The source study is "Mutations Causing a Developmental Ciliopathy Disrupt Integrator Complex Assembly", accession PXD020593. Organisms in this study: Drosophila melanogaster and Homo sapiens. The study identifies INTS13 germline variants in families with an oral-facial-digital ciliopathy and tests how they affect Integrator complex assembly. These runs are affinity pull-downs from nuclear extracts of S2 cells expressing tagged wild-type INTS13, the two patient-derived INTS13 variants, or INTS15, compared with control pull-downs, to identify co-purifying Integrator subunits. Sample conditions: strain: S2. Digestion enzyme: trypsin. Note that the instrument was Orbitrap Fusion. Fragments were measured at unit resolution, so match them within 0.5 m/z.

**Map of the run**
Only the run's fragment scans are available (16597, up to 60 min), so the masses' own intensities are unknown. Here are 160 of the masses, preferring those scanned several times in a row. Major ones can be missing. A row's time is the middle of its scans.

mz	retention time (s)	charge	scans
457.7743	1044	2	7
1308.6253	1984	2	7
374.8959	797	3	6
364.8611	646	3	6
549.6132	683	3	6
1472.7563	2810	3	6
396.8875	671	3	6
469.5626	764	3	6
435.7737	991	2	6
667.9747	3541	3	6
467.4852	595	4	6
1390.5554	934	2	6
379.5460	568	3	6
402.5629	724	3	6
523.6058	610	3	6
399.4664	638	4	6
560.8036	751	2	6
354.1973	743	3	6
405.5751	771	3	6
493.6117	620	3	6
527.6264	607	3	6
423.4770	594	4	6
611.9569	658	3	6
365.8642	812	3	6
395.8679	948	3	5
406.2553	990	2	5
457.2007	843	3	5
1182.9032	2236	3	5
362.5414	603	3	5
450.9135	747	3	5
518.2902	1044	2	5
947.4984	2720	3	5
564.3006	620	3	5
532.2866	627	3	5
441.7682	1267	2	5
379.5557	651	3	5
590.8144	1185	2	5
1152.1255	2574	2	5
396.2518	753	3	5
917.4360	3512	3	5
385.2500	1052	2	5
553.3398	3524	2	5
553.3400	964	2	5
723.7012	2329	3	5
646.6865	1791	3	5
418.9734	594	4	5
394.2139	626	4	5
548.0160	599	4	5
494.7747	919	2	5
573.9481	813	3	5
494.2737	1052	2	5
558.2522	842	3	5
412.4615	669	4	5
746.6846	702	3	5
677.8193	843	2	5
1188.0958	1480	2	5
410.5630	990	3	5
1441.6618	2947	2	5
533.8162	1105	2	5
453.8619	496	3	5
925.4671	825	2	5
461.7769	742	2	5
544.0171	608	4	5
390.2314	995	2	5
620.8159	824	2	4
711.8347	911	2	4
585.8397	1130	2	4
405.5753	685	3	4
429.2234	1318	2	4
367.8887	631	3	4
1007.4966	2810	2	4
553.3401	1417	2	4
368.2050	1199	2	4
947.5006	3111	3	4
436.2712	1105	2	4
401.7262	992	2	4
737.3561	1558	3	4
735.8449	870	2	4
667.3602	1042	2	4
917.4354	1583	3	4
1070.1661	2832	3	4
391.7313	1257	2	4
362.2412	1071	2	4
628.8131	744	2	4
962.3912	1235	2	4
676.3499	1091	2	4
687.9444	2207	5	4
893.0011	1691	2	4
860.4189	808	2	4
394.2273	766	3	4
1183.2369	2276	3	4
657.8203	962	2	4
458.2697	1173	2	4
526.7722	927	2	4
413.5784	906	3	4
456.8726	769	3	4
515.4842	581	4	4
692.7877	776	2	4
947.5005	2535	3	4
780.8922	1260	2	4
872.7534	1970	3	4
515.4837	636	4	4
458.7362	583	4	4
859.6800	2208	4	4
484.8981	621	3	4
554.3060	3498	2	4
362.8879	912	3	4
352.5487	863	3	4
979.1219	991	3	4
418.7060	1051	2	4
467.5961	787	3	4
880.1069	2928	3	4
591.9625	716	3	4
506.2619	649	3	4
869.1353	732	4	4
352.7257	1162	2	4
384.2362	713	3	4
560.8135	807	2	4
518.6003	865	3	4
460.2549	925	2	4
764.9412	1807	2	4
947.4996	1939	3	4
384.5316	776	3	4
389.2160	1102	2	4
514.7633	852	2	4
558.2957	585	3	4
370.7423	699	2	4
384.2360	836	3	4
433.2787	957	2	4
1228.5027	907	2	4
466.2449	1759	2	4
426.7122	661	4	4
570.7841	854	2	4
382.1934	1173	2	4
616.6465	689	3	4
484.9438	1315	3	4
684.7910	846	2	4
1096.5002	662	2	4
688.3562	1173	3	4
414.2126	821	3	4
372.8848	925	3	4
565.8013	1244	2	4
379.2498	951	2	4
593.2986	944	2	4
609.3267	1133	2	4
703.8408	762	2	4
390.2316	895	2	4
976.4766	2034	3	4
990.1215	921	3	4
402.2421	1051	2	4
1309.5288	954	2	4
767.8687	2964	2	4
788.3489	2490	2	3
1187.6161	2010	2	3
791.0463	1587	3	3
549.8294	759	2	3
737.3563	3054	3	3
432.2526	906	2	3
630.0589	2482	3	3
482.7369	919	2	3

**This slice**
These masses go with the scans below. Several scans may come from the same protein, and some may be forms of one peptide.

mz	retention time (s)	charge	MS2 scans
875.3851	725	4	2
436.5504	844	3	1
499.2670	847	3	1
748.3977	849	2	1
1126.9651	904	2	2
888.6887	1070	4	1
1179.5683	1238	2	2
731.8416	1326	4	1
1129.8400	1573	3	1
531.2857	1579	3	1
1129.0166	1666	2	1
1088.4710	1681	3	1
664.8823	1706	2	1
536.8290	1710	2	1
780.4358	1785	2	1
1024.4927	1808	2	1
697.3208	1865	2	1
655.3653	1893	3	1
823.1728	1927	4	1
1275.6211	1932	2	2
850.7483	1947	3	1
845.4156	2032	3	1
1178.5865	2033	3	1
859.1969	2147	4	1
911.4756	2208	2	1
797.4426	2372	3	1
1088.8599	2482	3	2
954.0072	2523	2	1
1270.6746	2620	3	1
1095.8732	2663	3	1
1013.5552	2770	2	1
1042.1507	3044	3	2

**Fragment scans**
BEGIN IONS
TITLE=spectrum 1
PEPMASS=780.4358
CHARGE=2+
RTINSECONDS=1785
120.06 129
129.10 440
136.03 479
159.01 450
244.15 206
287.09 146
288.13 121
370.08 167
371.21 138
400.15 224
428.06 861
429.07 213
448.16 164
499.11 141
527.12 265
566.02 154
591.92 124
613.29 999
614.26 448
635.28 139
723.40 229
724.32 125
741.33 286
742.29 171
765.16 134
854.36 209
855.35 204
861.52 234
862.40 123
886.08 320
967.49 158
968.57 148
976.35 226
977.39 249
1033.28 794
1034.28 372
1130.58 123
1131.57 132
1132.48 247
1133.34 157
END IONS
Plausible peptides:
* KIQEQDIINFRR [90%]
From: E3 ubiquitin-protein ligase Topors (TOPORS, Q9NS56, Homo sapiens)
Interpreted peaks:
428.06 b7++
370.08 b3
499.11 b4
120.06 imm. F

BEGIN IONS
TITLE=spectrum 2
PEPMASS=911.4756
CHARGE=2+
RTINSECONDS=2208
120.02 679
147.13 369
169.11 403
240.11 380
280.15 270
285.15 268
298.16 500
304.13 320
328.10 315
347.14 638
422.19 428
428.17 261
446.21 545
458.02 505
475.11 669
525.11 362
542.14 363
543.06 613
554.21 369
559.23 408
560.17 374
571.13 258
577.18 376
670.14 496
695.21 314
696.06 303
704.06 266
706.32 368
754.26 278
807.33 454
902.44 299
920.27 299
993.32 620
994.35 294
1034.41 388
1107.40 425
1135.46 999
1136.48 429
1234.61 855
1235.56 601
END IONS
Plausible peptides:
* DGMNGIVTNLTFLVAEK [99%]
From: Integrator complex subunit 3 (IntS3, Q7PLS8)
Interpreted peaks:
1135.46 y10
1234.61 y11
120.02 imm. F
475.11 b5
347.14 y3
1235.56 y11 iso1
446.21 y4
458.02 b5-NH3
807.33 y7
1136.48 y10 iso1
559.23 y5
1034.41 y9
147.13 y1
706.32 y6
304.13 b3
920.27 y8
428.17 y4-H2O
571.13 b6-NH3

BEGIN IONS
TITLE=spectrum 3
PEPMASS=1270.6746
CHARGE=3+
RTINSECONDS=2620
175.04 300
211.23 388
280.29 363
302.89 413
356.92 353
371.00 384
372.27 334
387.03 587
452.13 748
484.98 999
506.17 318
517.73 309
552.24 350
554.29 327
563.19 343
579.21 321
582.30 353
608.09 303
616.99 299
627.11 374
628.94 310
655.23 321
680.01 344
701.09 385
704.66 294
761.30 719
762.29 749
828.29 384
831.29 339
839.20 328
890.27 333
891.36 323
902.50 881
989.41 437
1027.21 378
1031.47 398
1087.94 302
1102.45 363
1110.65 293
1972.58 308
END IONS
Plausible peptides:
* ISEGLEEAVPNLGSIILTGNNLQELSDLEPLVGFTK [60%]
From: Probable U2 small nuclear ribonucleoprotein A' (U2A, Q9V4Q8), if the peptide is right
Interpreted peaks:
452.13 y4
761.30 y7
387.03 b4
890.27 y8
628.94 b6

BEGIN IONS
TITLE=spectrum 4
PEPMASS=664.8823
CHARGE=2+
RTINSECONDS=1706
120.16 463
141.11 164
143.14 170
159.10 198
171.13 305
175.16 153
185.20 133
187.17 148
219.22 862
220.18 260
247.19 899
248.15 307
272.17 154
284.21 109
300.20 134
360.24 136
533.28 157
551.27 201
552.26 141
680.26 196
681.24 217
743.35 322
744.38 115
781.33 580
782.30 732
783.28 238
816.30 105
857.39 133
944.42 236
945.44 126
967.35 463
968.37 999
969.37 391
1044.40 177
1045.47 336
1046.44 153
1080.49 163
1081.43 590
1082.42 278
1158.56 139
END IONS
Plausible peptides:
* VALTSNPISWIK [90%]
From: Protein diaphanous (dia, P48608)
Interpreted peaks:
1045.47 y9
743.35 y6
171.13 b2
944.42 y8
159.10 imm. W
143.14 a2
533.28 y4
1046.44 y9 iso1
1158.56 y10
857.39 y7
945.44 y8 iso1
744.38 y6 iso1
284.21 b3

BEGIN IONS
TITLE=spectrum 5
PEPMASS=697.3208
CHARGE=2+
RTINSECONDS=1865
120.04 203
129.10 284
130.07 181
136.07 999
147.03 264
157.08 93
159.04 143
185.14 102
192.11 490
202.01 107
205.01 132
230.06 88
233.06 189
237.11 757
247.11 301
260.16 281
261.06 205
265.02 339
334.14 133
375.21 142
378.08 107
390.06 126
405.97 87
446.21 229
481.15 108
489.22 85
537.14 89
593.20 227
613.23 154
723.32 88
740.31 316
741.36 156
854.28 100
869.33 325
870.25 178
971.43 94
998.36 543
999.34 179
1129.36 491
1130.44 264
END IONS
Plausible peptides:
* YTMEEFFADIK [99%]
From: Protein diaphanous (dia, P48608)
Interpreted peaks:
237.11 a2
998.36 y8
1129.36 y9
265.02 b2
869.33 y7
740.31 y6
247.11 b2-H2O
129.10 y1-H2O
260.16 y2
1130.44 y9 iso1
147.03 y1
446.21 y4
593.20 y5
120.04 imm. F
999.34 y8 iso1
870.25 y7 iso1
741.36 y6 iso1
375.21 y3
378.08 b3-H2O
723.32 y6-NH3

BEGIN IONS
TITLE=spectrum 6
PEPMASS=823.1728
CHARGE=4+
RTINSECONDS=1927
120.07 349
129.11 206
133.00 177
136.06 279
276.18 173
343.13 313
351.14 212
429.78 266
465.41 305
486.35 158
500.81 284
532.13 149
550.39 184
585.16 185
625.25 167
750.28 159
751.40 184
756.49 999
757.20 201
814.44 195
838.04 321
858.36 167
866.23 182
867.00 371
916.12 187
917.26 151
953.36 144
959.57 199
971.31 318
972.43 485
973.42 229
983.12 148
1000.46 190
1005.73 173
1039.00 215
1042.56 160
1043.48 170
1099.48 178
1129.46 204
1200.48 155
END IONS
Plausible peptides:
* FQQGVANLAAVC[Carbamidomethyl]LSVGYPTIASAPHSIAN[Deamidated]GFK [70%]
From: Large ribosomal subunit protein uL10 (RpLP0, P19889), if the peptide is right
Interpreted peaks:
756.49 y15++
972.43 a10
120.07 imm. F
838.04 y16++
971.31 y9
465.41 b9++
500.81 b10++
136.06 imm. Y
429.78 b8++
351.14 y3
129.11 y1-H2O
1129.46 y11
959.57 y19++
1000.46 b10
916.12 y18++
550.39 b11++
866.23 y17++
1099.48 b11
276.18 b2 or y2-H2O
1005.73 y30+++
858.36 b8
1042.56 y10
486.35 y9++
1200.48 y12
532.13 a5
953.36 y9-H2O

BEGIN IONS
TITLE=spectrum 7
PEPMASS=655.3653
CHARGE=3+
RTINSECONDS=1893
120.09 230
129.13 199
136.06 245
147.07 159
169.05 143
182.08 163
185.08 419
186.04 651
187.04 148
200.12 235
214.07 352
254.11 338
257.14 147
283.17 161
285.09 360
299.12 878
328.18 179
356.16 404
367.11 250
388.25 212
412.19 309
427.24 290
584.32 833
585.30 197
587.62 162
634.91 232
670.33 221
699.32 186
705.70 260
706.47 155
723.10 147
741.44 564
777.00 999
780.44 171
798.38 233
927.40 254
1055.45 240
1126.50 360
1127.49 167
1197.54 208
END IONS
Plausible peptides:
* [Acetyl]-AANIAAAAAAAQEVDPVLKK [99%]
From: Integrator complex subunit 12 (IntS12, Q9VBB3)
Interpreted peaks:
777.00 y16++
299.12 b3
584.32 y5
741.44 y15++
185.08 b2
1126.50 y10
412.19 b4
705.70 y14++
927.40 y8
1055.45 y9
798.38 y7
634.91 y12++
670.33 y13++
388.25 y3
1197.54 y11
129.13 y1-H2O or y2-H2O++
585.30 y5 iso1
699.32 y6
1127.49 y10 iso1
147.07 y1
257.14 y2-H2O

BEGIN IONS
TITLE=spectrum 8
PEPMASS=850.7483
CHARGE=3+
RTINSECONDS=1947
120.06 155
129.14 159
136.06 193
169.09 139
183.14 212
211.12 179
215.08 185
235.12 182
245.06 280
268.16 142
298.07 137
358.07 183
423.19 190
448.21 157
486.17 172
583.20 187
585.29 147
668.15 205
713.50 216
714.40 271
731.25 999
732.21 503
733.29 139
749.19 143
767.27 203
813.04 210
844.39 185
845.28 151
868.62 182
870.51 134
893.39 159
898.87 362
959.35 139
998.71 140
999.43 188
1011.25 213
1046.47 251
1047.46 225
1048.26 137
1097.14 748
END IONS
Plausible peptides:
* VYC[Carbamidomethyl]ESQPM[Oxidation]LPLGLSDIPGEAMVK [90%]
From: Casein kinase II subunit beta (CkIIbeta, P08182)
Interpreted peaks:
731.25 y7
732.21 y7 iso1
245.06 b2-H2O
1046.47 y10
1011.25 b8
668.15 b11++
767.27 b6
136.06 imm. Y
423.19 b3
844.39 y8
235.12 a2
129.14 y1-H2O
448.21 y4
749.19 b6-H2O
959.35 y9

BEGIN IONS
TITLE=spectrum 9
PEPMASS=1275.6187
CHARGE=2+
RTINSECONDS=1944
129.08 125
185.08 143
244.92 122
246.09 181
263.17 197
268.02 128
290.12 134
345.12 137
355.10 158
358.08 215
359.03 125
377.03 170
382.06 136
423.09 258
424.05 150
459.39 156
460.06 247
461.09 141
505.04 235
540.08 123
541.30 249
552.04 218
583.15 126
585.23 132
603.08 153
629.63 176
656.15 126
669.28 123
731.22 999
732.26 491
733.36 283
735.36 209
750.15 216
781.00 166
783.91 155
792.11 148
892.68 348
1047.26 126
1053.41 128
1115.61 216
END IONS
Plausible peptides:
* VYC[Carbamidomethyl]ESQPM[Oxidation]LPLGLSDIPGEAMVK [90%]
From: Casein kinase II subunit beta (CkIIbeta, P08182)
Interpreted peaks:
731.22 y7
732.26 y7 iso1
892.68 y17++
423.09 b3
552.04 b4
750.15 b6-NH3
263.17 b2
246.09 y2
377.03 y3
129.08 y1-H2O
244.92 b2-H2O

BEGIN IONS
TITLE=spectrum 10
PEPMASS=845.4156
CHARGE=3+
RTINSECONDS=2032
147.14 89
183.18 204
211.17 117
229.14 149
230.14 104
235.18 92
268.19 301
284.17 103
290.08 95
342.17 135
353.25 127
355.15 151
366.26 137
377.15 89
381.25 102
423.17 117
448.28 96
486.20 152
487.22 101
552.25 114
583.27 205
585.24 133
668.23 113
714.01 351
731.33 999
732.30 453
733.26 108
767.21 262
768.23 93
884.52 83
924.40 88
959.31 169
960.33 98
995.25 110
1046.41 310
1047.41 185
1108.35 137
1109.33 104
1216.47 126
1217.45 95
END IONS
Against scan 9, the neutral mass is about 16.00 Da lighter. Recurring here: that scan's b3, b4, y3 and y7. Shifted by that mass, divided by the ion's charge: that scan's y17++ to 884.52.
Plausible peptides:
* VYC[Carbamidomethyl]ESQPMLPLGLSDIPGEAMVK [99%]
From: Casein kinase II subunit beta (CkIIbeta, P08182)
Interpreted peaks:
731.33 y7
732.30 y7 iso1
714.01 y14++
1046.41 y10
767.21 b6
1047.41 y10 iso1
959.31 y9
229.14 y2-NH3
1108.35 b9
366.26 y7++
1216.47 y12
423.17 b3
552.25 b4
995.25 b8
1109.33 b9 iso1
960.33 y9 iso1
448.28 y4
1217.45 y12 iso1
768.23 b6 iso1
235.18 a2
377.15 y3
147.14 y1
884.52 y17++

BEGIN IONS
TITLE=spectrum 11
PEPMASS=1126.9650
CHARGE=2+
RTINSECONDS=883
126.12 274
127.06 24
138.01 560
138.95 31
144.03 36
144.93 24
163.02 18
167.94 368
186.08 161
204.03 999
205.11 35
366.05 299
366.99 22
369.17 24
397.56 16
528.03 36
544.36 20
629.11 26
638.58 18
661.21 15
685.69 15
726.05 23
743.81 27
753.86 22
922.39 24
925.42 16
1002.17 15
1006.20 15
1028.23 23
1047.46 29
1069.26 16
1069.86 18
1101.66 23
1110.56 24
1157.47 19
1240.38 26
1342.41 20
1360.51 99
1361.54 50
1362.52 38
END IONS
Plausible peptides: unidentified

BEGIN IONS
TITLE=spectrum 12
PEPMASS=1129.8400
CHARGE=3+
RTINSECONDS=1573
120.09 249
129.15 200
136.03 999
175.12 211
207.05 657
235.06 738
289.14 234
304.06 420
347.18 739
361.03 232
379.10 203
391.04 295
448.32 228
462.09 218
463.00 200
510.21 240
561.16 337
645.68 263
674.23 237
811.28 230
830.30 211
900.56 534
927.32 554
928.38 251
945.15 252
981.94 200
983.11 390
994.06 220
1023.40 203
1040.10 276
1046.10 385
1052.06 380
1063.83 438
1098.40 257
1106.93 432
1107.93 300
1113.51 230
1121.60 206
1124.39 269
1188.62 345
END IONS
Plausible peptides:
* YASSFGTGIQYSYYHEEDETTFHLVDTAR [99%]
From: Eukaryotic translation initiation factor 3 subunit D-1 (eIF3d1, Q9VCK0)
Interpreted peaks:
136.03 imm. Y
347.18 y3
235.06 b2
207.05 a2
900.56 y15++
1063.83 y17++
1106.93 y18++
304.06 b3-H2O
1052.06 y27+++
1188.62 y19++
561.16 y5
391.04 b4-H2O
1098.40 y18-NH3++ or y18-H2O++
120.09 imm. F
674.23 y6
811.28 y7
994.06 y25+++
462.09 y4
175.12 y1
981.94 y16++

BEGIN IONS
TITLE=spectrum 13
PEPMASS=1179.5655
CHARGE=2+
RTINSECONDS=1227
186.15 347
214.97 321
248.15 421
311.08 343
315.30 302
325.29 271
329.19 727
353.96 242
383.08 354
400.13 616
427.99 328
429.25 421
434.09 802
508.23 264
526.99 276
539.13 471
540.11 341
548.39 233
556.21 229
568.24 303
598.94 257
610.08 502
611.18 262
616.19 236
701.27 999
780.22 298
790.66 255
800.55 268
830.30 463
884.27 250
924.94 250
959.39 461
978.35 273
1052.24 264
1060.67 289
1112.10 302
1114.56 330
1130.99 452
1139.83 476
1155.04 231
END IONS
Plausible peptides:
* LTNVQAQQEEEEEEGPLSVTK [90%]
From: DNA repair protein Rad51 homolog (spn-A, Q27297)
Interpreted peaks:
701.27 y7
434.09 y4
329.19 b3
400.13 a4
610.08 b6-NH3
539.13 b5-NH3
830.30 y8
959.39 y9
248.15 y2
311.08 b3-H2O
427.99 b4
214.97 b2
611.18 b6-NH3 iso1
556.21 b5

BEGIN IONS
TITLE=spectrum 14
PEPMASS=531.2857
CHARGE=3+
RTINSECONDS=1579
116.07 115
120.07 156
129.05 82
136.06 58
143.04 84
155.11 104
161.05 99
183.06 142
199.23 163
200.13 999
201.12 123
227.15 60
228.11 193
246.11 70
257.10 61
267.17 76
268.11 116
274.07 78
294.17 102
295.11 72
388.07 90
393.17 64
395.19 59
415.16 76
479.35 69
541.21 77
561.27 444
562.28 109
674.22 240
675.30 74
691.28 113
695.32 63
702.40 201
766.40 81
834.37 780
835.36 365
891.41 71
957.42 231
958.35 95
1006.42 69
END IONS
Plausible peptides:
* STGGGLLDSLFGRPSK [90%]
From: Protein diaphanous (dia, P48608)
Interpreted peaks:
674.22 y13++ or y6-NH3
702.40 y14++
228.11 b3-H2O
120.07 imm. F
691.28 y6
161.05 a2
129.05 y1-H2O
891.41 y8
246.11 b3
1006.42 y9

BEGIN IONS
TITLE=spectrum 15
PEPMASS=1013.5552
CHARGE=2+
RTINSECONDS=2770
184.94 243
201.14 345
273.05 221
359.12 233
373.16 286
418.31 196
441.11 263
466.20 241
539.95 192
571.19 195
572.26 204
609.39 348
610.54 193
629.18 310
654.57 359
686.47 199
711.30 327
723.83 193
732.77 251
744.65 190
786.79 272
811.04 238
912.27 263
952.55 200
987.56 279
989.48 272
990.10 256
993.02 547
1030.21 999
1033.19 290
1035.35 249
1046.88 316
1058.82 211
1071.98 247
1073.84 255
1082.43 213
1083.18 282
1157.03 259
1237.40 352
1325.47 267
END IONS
Plausible peptides: no confident match

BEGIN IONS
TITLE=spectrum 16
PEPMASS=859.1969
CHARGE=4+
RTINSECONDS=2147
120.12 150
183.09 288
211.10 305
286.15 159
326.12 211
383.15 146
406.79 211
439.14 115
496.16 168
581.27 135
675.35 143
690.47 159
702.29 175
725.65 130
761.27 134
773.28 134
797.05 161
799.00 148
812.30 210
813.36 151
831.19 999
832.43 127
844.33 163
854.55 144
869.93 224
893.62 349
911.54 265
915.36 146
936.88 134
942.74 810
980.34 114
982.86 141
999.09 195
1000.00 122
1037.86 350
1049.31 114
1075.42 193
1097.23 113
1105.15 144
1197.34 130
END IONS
Plausible peptides:
* LPLDGIFAVDSLLDRPTLNTQDQVHWQWR [99%]
From: E3 ubiquitin-protein ligase (F6M9W0)
Interpreted peaks:
942.74 y23+++
1037.86 y26+++
893.62 y22+++
211.10 b2
183.09 a2
911.54 y6
869.93 y21+++
406.79 y5++
812.30 y5
1075.42 y27+++
496.16 b5
120.12 imm. F
675.35 y4
982.86 y15++ or b26+++
581.27 a6
1197.34 y19++
439.14 b4
980.34 y24+++
1097.23 y17++

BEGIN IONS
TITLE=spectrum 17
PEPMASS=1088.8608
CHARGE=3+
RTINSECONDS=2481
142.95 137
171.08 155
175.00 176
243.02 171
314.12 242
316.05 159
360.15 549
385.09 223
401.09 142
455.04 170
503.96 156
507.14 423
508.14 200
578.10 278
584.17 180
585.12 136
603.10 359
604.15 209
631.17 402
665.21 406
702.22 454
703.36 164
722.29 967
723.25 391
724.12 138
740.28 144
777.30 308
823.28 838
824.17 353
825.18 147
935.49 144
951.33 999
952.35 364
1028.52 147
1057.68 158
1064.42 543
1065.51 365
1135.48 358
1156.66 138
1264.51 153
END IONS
Plausible peptides:
* AVVDMDAPQTQEGVMDSLLEALQTGSAFGQR [90%]
From: Protein diaphanous (dia, P48608)
Interpreted peaks:
951.33 y9
722.29 y7
823.28 y8
360.15 y3
1064.42 y10
702.22 b7
507.14 y4
665.21 y6
631.17 b6
723.25 y7 iso1
952.35 y9 iso1
1135.48 y11
824.17 y8 iso1
578.10 y5
385.09 b4
175.00 y1
703.36 b7 iso1
316.05 b6++
171.08 b2
1264.51 y12
935.49 b18-H2O++
142.95 a2

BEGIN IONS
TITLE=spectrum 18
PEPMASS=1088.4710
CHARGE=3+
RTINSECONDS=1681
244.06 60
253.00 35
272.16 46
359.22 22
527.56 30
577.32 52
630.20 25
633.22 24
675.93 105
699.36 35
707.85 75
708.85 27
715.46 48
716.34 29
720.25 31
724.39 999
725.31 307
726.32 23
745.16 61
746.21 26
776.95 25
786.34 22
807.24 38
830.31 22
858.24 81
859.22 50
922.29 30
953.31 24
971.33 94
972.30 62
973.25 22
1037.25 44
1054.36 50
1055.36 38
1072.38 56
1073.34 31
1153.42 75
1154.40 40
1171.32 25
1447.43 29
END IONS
Plausible peptides:
* DHTEFDLLTVNESSVEPPTDDDSSC[Carbamidomethyl]NSPR [99%]
From: Eukaryotic translation initiation factor 3 subunit D-1 (eIF3d1, Q9VCK0)
Interpreted peaks:
724.39 y13++
675.93 y12++
971.33 b8
858.24 b7
707.85 b12++
1153.42 b10-H2O
972.30 b8 iso1
745.16 b6
1072.38 b9
859.22 b7 iso1
1054.36 b9-H2O
272.16 y2
1037.25 y9
1154.40 b10-H2O iso1
807.24 y7
1055.36 b9-H2O iso1
253.00 b2
1073.34 b9 iso1
720.25 y6
922.29 y8
1447.43 y13
746.21 b6 iso1
630.20 b5
953.31 b8-H2O
633.22 y5
359.22 y3
830.31 a7

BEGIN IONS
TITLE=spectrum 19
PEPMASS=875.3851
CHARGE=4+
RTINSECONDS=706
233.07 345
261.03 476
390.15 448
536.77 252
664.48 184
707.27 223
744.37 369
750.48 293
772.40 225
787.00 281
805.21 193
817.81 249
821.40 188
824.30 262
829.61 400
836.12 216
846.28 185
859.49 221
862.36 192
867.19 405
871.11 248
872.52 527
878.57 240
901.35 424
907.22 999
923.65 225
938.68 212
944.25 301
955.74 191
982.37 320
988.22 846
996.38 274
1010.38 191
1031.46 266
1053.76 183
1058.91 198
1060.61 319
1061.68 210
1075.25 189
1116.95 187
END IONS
Plausible peptides:
* MEEM[Oxidation]DQSQQQQQQQQHQQQQHGEIM[Oxidation]LSR [90%]
From: Box A-binding factor (srp, P52172)
Interpreted peaks:
907.22 y22+++
988.22 y24+++
261.03 b2
390.15 b3
867.19 b7
233.07 a2
1060.61 y17++
996.38 y16++
871.11 precursor-H2O++++
859.49 y14-H2O++
821.40 y7

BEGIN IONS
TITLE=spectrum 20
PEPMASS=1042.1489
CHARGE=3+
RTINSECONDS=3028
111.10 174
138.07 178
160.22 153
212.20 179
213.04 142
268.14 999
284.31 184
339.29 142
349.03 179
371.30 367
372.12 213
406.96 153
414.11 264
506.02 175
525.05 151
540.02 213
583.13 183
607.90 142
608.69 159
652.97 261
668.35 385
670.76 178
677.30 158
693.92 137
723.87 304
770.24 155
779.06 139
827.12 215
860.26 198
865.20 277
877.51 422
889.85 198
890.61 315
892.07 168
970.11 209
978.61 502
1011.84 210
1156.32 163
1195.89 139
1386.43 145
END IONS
Plausible peptides: unidentified

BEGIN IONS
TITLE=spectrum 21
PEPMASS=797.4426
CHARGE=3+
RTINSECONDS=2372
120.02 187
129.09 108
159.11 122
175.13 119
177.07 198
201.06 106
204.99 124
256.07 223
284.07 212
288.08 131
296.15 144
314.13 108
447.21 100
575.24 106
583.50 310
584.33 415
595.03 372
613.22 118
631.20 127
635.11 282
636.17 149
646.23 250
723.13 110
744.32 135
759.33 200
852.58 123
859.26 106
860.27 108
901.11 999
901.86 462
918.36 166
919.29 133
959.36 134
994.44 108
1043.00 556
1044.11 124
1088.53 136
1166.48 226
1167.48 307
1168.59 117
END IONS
Plausible peptides:
* VTIVGIGQVGMASAFSILAQNVSK [90%]
From: L-lactate dehydrogenase (Ldh, Q95028)
Interpreted peaks:
583.50 b6
646.23 y6
759.33 y7
120.02 imm. F
296.15 b3-H2O
1088.53 y10-H2O
959.36 y9
288.08 y5++
129.09 y1-H2O
314.13 b3
201.06 b2
575.24 y5
447.21 y4

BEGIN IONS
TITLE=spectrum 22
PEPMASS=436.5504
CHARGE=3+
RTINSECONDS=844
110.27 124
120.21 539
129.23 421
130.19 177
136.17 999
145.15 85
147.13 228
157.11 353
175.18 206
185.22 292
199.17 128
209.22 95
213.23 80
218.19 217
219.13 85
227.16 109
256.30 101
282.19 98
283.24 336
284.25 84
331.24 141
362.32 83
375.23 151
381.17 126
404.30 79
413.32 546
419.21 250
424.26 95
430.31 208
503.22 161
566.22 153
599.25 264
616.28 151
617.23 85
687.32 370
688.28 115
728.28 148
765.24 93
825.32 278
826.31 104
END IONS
Plausible peptides:
* YFATPESHSLR [99%]
From: Integrator complex subunit 3 (IntS3, Q7PLS8)
Interpreted peaks:
136.17 imm. Y
413.32 y7++
120.21 imm. F
157.11 y1-H2O
825.32 y7
599.25 y5
175.18 y1
375.23 y3
728.28 y6
826.31 y7 iso1
404.30 y7-H2O++

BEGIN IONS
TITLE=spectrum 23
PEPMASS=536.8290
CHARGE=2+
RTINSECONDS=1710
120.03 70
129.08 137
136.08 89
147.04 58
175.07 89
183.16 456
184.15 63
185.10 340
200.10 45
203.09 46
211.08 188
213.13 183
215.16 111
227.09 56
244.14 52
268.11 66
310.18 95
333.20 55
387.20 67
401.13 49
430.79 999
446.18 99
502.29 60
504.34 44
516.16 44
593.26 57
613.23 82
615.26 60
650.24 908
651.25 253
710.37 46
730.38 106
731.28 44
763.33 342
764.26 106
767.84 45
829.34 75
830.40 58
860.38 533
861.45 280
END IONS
Plausible peptides:
* LVPLGFLSAR [99%]
From: DNA repair protein Rad51 homolog (spn-A, Q27297)
Interpreted peaks:
430.79 y8++
650.24 y6
860.38 y8
763.33 y7
185.10 a2
861.45 y8 iso1
651.25 y6 iso1
213.13 b2
764.26 y7 iso1
446.18 y4
310.18 b3
175.07 y1
120.03 imm. F
593.26 y5
333.20 y3

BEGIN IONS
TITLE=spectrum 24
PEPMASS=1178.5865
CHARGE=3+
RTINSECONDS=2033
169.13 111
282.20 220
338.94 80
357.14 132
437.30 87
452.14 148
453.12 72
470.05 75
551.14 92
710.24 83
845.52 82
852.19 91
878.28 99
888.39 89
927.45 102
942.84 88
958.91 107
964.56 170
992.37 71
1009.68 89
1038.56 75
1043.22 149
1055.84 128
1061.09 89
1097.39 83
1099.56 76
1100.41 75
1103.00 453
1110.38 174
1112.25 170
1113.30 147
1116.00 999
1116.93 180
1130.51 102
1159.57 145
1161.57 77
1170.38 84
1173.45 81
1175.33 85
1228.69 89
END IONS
Plausible peptides: no peptide assigned

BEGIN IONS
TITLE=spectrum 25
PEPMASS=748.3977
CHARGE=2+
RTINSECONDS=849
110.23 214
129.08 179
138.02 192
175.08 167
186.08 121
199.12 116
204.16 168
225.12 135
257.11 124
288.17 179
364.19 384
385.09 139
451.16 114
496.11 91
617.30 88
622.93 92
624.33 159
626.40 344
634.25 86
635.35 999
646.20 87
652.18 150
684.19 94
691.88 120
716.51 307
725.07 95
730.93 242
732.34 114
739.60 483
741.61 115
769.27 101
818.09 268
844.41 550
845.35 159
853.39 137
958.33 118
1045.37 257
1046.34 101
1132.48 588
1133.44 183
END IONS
Plausible peptides:
* LLHSSNPTSAAELR [99%]
From: Integrator complex subunit 12 (IntS12, Q9VBB3)
Interpreted peaks:
635.35 y12++ or b6-NH3
1132.48 y11
844.41 y8
739.60 precursor-H2O++
364.19 b3
626.40 y12-H2O++
1045.37 y10
1133.44 y11 iso1
288.17 y2
175.08 y1
624.33 a6
845.35 y8 iso1
652.18 b6
691.88 y13++
958.33 y9
199.12 a2
451.16 b4
732.34 b7-NH3
1046.34 y10 iso1
646.20 y6
634.25 b6-H2O

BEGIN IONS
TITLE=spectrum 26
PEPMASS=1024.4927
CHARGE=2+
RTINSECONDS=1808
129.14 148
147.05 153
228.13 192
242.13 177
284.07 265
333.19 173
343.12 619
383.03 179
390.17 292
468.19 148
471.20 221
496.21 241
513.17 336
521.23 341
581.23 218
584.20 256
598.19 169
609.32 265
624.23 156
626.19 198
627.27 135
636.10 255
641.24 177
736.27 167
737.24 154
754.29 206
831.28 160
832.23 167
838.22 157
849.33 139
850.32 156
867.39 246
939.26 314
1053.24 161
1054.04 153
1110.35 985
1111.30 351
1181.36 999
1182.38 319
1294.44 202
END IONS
Plausible peptides:
* GIINDLQIAGNTSDDMGWK [99%]
From: ATP-dependent RNA helicase me31b (me31B, P23128)
Interpreted peaks:
1181.36 y11
1110.35 y10
1111.30 y10 iso1
521.23 y4
513.17 b5
1182.38 y11 iso1
939.26 y8
390.17 y3
609.32 b6-NH3
284.07 b3
636.10 y5
867.39 b8
496.21 b5-NH3
754.29 b7
1294.44 y12
626.19 b6
333.19 y2
598.19 a6
736.27 b7-H2O
1053.24 y9
838.22 y7
850.32 b8-NH3
147.05 y1
849.33 b8-H2O

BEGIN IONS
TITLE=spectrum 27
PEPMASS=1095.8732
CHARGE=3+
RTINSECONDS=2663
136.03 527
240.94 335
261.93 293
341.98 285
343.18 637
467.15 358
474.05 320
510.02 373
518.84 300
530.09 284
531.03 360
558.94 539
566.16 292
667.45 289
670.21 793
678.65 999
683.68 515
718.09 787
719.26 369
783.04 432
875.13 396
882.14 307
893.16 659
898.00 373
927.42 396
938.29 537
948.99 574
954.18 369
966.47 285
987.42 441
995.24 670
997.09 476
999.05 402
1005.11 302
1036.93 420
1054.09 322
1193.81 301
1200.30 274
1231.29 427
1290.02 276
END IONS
Plausible peptides: no peptide assigned

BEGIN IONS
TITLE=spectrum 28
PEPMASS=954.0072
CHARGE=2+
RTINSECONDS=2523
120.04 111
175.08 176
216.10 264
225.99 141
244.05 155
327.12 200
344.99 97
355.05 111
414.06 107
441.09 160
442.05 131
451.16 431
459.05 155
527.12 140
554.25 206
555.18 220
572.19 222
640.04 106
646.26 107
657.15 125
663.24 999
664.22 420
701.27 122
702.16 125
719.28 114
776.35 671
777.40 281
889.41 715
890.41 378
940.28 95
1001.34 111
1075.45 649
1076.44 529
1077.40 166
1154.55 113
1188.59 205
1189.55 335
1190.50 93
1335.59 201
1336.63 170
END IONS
Plausible peptides:
* ENTNIFLWLLPDIYR [99%]
From: Integrator complex subunit 3 (IntS3, Q7PLS8)
Interpreted peaks:
663.24 y5
889.41 y7
776.35 y6
1075.45 y8
1076.44 y8 iso1
451.16 y3
664.22 y5 iso1
890.41 y7 iso1
777.40 y6 iso1
216.10 a2
572.19 b5
555.18 b5-NH3
554.25 b5-H2O
1188.59 y9
1335.59 y10
327.12 b3-H2O
175.08 y1
1336.63 y10 iso1
441.09 b4-H2O
244.05 b2
459.05 b4
225.99 b2-H2O
702.16 b6-NH3
701.27 b6-H2O
719.28 b6
1001.34 b8-NH3
120.04 imm. F
646.26 y5-NH3
344.99 b3

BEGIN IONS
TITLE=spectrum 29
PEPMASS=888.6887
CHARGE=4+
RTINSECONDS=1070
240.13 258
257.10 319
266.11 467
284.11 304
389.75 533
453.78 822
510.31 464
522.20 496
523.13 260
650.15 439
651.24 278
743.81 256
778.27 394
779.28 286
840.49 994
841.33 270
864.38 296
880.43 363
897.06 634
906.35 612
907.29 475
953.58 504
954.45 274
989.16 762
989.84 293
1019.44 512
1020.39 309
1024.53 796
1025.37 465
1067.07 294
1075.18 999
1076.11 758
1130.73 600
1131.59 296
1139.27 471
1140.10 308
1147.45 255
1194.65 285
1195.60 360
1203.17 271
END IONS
Plausible peptides:
* HQQQQQQLQQQTAALLGQHEQHVTNYAMHK [99%]
From: Box A-binding factor (srp, P52172)
Interpreted peaks:
1075.18 y19++
840.49 y14++
453.78 b7++
1024.53 y18++
989.16 y17++
897.06 y15++
906.35 b7
389.75 b6++
1019.44 b8
953.58 y16++
522.20 b4
1139.27 y20++
266.11 b2
510.31 b8++
650.15 b5
778.27 b6
880.43 b15++
1020.39 b8 iso1
284.11 y2
864.38 y7
1203.17 y21++
743.81 b12-H2O++
1147.45 b9

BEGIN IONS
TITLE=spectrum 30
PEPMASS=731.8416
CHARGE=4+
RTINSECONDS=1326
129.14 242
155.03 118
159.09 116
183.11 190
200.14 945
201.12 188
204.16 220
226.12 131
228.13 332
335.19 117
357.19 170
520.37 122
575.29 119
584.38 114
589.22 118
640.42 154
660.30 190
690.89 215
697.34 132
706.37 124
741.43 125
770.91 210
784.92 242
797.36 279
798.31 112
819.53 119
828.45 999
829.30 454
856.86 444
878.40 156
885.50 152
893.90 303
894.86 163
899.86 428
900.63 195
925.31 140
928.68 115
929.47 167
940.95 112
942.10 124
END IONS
Plausible peptides:
* NLETDLQNNKVPQC[Carbamidomethyl]DDDKFSEVMGK [99%]
From: Protein diaphanous (dia, P48608)
Interpreted peaks:
828.45 y14++
200.14 a2
856.86 y22+++
899.86 y23+++
228.13 b2
797.36 y7
129.14 y1-H2O
784.92 y20+++
204.16 y2
770.91 y13-H2O++
357.19 b3
885.50 b15++
942.10 y16++
520.37 y13+++
335.19 y3
798.31 y7 iso1

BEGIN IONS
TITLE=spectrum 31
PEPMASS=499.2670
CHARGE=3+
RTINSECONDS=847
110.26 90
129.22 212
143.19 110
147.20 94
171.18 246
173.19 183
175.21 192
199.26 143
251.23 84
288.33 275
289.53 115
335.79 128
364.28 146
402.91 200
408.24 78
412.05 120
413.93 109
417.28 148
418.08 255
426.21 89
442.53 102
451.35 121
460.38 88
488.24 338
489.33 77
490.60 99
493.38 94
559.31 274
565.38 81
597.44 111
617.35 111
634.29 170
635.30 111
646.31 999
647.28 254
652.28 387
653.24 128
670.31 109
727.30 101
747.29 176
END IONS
Same neutral mass as scan 25, at another charge and at about the same time. Recurring here: that scan's b3, b4, b6, y1, y2 and y6.
Plausible peptides:
* LLHSSNPTSAAELR [99%]
From: Integrator complex subunit 12 (IntS12, Q9VBB3)
Interpreted peaks:
646.31 y6
652.28 b6
488.24 y4
288.33 y2
559.31 y5
647.28 y6 iso1
175.21 y1
747.29 y7
634.29 b6-H2O
417.28 y3
364.28 b3
199.26 a2
653.24 b6 iso1
451.35 b4
493.38 precursor-H2O+++
110.26 imm. H
426.21 b8++
460.38 b9-H2O++
489.33 y4 iso1

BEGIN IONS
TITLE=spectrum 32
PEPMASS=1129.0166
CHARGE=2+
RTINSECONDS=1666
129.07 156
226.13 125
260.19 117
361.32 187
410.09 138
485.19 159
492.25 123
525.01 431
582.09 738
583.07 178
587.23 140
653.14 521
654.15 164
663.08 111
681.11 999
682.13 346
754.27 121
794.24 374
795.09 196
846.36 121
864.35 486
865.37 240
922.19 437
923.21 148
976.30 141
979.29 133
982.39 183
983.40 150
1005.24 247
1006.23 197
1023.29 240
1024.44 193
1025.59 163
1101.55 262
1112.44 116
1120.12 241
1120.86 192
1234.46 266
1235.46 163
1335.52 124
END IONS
Plausible peptides:
* C[Pyro-carbamidomethyl]EHDGVLQTPSGEPQFMTIK [70%]
From: Eukaryotic translation initiation factor 3 subunit D-1 (eIF3d1, Q9VCK0), if the peptide is right
Interpreted peaks:
681.11 b6
582.09 b5
653.14 a6
864.35 y7
922.19 b8
525.01 b4
794.24 b7
682.13 b6 iso1
1234.46 y11
1005.24 b9-H2O
1120.12 precursor-H2O++
1023.29 b9
865.37 y7 iso1
795.09 b7 iso1
1024.44 b9 iso1
1120.86 precursor-NH3++
361.32 y3
583.07 b5 iso1
1235.46 y11 iso1
129.07 y1-H2O
923.21 b8 iso1
976.30 y8-NH3
410.09 b3
1335.52 y12
492.25 y4
846.36 y7-H2O
260.19 y2
663.08 b6-H2O

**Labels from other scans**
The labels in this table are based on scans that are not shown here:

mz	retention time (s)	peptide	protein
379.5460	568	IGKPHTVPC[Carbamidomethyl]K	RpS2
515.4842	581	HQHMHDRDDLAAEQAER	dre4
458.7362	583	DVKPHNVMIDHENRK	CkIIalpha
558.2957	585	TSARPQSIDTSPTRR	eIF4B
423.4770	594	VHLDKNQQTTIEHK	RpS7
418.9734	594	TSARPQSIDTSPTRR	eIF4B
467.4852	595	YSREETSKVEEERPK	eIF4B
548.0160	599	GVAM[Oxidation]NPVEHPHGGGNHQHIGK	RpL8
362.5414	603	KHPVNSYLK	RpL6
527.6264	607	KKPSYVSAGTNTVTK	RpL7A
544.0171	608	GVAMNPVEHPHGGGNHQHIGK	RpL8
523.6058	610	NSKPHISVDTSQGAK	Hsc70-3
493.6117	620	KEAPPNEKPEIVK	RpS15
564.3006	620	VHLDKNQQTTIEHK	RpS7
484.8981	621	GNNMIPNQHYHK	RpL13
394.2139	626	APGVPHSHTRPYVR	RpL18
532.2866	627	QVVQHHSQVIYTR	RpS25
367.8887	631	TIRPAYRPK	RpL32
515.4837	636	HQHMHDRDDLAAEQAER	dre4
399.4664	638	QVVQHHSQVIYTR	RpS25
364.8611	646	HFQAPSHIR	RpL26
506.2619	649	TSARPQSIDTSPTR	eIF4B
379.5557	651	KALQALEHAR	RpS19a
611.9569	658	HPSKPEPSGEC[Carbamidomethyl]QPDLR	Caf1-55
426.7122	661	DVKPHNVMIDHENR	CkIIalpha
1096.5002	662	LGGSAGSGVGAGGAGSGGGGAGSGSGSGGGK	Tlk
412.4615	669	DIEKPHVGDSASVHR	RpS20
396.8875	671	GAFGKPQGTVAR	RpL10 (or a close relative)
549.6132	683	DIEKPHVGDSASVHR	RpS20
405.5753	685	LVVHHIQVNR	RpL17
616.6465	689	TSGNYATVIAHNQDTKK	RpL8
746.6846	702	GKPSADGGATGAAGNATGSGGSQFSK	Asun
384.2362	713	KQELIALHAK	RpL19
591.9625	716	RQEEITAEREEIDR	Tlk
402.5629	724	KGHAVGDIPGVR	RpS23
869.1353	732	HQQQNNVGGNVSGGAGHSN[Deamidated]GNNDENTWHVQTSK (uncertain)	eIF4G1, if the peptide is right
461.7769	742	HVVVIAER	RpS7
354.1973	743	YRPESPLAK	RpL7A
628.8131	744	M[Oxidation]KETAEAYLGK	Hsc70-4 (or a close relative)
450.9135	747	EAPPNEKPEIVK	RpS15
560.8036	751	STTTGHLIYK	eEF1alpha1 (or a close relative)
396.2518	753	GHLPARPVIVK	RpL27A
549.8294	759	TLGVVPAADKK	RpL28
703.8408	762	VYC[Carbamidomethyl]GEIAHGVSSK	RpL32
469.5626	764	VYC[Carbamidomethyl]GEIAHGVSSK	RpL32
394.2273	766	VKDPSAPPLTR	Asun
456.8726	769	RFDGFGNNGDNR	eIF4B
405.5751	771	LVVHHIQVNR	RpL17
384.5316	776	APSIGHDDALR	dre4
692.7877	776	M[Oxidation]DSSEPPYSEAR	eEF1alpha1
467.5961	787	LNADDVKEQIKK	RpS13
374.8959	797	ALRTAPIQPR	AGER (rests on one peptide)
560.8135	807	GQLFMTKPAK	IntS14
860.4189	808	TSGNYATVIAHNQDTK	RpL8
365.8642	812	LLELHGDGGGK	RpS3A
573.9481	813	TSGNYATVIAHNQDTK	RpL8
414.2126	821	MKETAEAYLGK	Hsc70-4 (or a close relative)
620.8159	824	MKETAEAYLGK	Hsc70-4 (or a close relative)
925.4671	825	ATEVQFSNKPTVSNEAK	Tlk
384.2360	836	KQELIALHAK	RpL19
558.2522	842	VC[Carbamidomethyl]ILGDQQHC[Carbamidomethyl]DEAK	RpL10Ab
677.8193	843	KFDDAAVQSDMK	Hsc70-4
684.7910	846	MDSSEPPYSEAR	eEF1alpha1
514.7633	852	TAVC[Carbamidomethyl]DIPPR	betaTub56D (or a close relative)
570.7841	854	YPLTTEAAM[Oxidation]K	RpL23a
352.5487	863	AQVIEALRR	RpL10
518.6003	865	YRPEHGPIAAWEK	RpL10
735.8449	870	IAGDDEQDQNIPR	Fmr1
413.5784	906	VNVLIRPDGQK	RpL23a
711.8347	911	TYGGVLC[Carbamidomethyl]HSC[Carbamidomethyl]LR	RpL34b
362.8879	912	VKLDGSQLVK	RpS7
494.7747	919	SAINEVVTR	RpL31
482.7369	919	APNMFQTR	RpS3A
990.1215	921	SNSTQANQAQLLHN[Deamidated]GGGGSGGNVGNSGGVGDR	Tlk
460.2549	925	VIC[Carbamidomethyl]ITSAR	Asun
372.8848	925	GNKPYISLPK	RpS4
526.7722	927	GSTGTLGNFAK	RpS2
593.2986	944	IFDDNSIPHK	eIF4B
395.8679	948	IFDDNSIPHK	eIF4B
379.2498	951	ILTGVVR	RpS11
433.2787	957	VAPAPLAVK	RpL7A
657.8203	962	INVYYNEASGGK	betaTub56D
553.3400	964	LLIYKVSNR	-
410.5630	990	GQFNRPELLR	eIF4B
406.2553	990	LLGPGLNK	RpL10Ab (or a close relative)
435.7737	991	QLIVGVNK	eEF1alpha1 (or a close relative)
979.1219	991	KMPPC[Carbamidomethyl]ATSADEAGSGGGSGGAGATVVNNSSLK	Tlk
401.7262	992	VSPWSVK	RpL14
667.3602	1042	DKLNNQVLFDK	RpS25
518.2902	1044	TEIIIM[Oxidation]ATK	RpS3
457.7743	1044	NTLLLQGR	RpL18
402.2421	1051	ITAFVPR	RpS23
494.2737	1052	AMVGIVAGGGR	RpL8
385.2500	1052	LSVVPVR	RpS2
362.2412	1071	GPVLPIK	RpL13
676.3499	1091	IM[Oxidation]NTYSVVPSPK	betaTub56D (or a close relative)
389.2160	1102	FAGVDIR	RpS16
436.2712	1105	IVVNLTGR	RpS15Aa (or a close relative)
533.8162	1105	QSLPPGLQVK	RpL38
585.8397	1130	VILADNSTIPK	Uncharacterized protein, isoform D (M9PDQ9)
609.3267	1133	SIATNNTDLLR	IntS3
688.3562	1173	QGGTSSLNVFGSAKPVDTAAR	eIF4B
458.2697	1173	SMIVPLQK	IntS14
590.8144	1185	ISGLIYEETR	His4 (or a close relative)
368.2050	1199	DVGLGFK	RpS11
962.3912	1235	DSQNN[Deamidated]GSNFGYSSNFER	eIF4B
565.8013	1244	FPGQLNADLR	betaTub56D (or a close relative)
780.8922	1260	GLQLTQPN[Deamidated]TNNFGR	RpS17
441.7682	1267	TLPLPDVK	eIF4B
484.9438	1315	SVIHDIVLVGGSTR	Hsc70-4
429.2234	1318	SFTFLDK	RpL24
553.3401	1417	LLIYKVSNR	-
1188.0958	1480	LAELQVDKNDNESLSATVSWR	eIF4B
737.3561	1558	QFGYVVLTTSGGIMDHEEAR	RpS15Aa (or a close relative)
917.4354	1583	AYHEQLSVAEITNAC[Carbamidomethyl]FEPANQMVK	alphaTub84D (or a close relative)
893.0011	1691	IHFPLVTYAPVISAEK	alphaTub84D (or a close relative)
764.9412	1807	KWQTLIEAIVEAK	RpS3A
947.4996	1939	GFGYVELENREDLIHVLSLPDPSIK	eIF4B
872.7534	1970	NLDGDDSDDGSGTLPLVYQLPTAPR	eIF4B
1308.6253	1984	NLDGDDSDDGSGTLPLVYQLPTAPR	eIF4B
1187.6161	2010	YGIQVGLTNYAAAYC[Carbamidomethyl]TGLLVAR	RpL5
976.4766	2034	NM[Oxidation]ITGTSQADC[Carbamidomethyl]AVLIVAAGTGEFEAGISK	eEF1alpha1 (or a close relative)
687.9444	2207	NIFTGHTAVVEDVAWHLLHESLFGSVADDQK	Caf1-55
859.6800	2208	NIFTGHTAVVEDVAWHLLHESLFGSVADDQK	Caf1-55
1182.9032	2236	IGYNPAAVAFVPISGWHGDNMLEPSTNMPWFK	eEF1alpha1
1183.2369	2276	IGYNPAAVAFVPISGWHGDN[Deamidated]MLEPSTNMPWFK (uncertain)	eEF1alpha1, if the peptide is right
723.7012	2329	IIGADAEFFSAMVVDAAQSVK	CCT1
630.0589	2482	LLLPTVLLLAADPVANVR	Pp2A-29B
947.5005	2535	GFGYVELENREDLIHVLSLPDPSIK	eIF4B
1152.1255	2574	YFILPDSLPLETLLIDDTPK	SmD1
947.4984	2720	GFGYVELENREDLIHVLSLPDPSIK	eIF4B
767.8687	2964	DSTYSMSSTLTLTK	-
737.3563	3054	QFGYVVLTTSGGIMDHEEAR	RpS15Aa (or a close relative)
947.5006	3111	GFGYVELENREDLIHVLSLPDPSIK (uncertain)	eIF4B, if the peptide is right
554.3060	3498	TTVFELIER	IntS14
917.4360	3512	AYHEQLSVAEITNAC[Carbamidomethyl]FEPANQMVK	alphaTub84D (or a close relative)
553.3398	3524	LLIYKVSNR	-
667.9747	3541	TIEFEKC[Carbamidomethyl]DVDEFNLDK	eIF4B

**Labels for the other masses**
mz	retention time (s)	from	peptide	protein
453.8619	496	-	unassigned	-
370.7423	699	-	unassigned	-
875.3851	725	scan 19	MEEM[Oxidation]DQSQQQQQQQQHQQQQHGEIM[Oxidation]LSR	srp
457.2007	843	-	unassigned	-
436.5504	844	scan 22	YFATPESHSLR	IntS3
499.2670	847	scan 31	LLHSSNPTSAAELR	IntS12
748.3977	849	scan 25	LLHSSNPTSAAELR	IntS12
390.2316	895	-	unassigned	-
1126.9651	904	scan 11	unassigned	-
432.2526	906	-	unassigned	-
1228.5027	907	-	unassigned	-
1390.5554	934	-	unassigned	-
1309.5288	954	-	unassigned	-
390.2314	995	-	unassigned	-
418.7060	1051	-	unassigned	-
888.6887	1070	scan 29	HQQQQQQLQQQTAALLGQHEQHVTNYAMHK	srp
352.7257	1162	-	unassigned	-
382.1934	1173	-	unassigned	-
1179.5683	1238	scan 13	LTNVQAQQEEEEEEGPLSVTK	spn-A
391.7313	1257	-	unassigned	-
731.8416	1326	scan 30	NLETDLQNNKVPQC[Carbamidomethyl]DDDKFSEVMGK	dia
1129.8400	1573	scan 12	YASSFGTGIQYSYYHEEDETTFHLVDTAR	eIF3d1
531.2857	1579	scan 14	STGGGLLDSLFGRPSK	dia
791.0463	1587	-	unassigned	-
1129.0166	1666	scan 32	C[Pyro-carbamidomethyl]EHDGVLQTPSGEPQFMTIK (uncertain)	eIF3d1, if the peptide is right
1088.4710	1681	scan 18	DHTEFDLLTVNESSVEPPTDDDSSC[Carbamidomethyl]NSPR	eIF3d1
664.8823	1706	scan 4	VALTSNPISWIK	dia
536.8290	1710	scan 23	LVPLGFLSAR	spn-A
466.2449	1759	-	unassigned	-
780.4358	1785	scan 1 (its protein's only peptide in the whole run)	KIQEQDIINFRR	TOPORS (rests on one peptide)
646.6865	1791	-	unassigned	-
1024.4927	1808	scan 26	GIINDLQIAGNTSDDMGWK	me31B
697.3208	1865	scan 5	YTMEEFFADIK	dia
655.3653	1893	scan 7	[Acetyl]-AANIAAAAAAAQEVDPVLKK	IntS12
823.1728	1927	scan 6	FQQGVANLAAVC[Carbamidomethyl]LSVGYPTIASAPHSIAN[Deamidated]GFK (uncertain)	RpLP0, if the peptide is right
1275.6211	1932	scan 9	VYC[Carbamidomethyl]ESQPM[Oxidation]LPLGLSDIPGEAMVK	CkIIbeta
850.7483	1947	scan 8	VYC[Carbamidomethyl]ESQPM[Oxidation]LPLGLSDIPGEAMVK	CkIIbeta
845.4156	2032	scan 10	VYC[Carbamidomethyl]ESQPMLPLGLSDIPGEAMVK	CkIIbeta
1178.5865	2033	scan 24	unassigned	-
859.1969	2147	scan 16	LPLDGIFAVDSLLDRPTLNTQDQVHWQWR	E3 ubiquitin-protein ligase (F6M9W0)
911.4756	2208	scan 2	DGMNGIVTNLTFLVAEK	IntS3
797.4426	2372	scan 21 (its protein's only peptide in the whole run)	VTIVGIGQVGMASAFSILAQNVSK	Ldh (rests on one peptide)
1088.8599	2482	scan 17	AVVDMDAPQTQEGVMDSLLEALQTGSAFGQR	dia
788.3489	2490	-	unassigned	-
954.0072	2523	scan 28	ENTNIFLWLLPDIYR	IntS3
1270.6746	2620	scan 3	ISEGLEEAVPNLGSIILTGNNLQELSDLEPLVGFTK (uncertain)	U2A, if the peptide is right
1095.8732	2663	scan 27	unassigned	-
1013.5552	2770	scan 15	unassigned	-
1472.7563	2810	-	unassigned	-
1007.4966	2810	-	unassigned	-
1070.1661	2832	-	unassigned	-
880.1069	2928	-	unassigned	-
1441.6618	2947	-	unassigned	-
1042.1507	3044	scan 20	unassigned	-

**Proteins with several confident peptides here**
- Scans 2, 22 and 28: 3 peptides of Integrator complex subunit 3 (IntS3, Q7PLS8). These scans cover residues 95-111, 313-323 and 749-763 of its 1068 residues.
- Scans 4, 5, 14, 17 and 30: 5 peptides of Protein diaphanous (dia, P48608). These scans cover residues 9-24, 147-158, 898-922, 959-969 and 1015-1045 of its 1091 residues.
- Scans 7, 25 and 31: 2 peptides of Integrator complex subunit 12 (IntS12, Q9VBB3). These scans cover residues 2-21 and 25-38 of its 328 residues.
- Scans 12 and 18: 2 peptides of Eukaryotic translation initiation factor 3 subunit D-1 (eIF3d1, Q9VCK0). These scans cover residues 69-97 and 288-316 of its 560 residues. Scan 32 may belong here too.
- Scans 13 and 23: 2 peptides of DNA repair protein Rad51 homolog (spn-A, Q27297). These scans cover residues 4-24 and 78-87 of its 336 residues.
- Scans 19 and 29: 2 peptides of Box A-binding factor (srp, P52172). These scans cover residues 1180-1207 and 1223-1252 of its 1264 residues.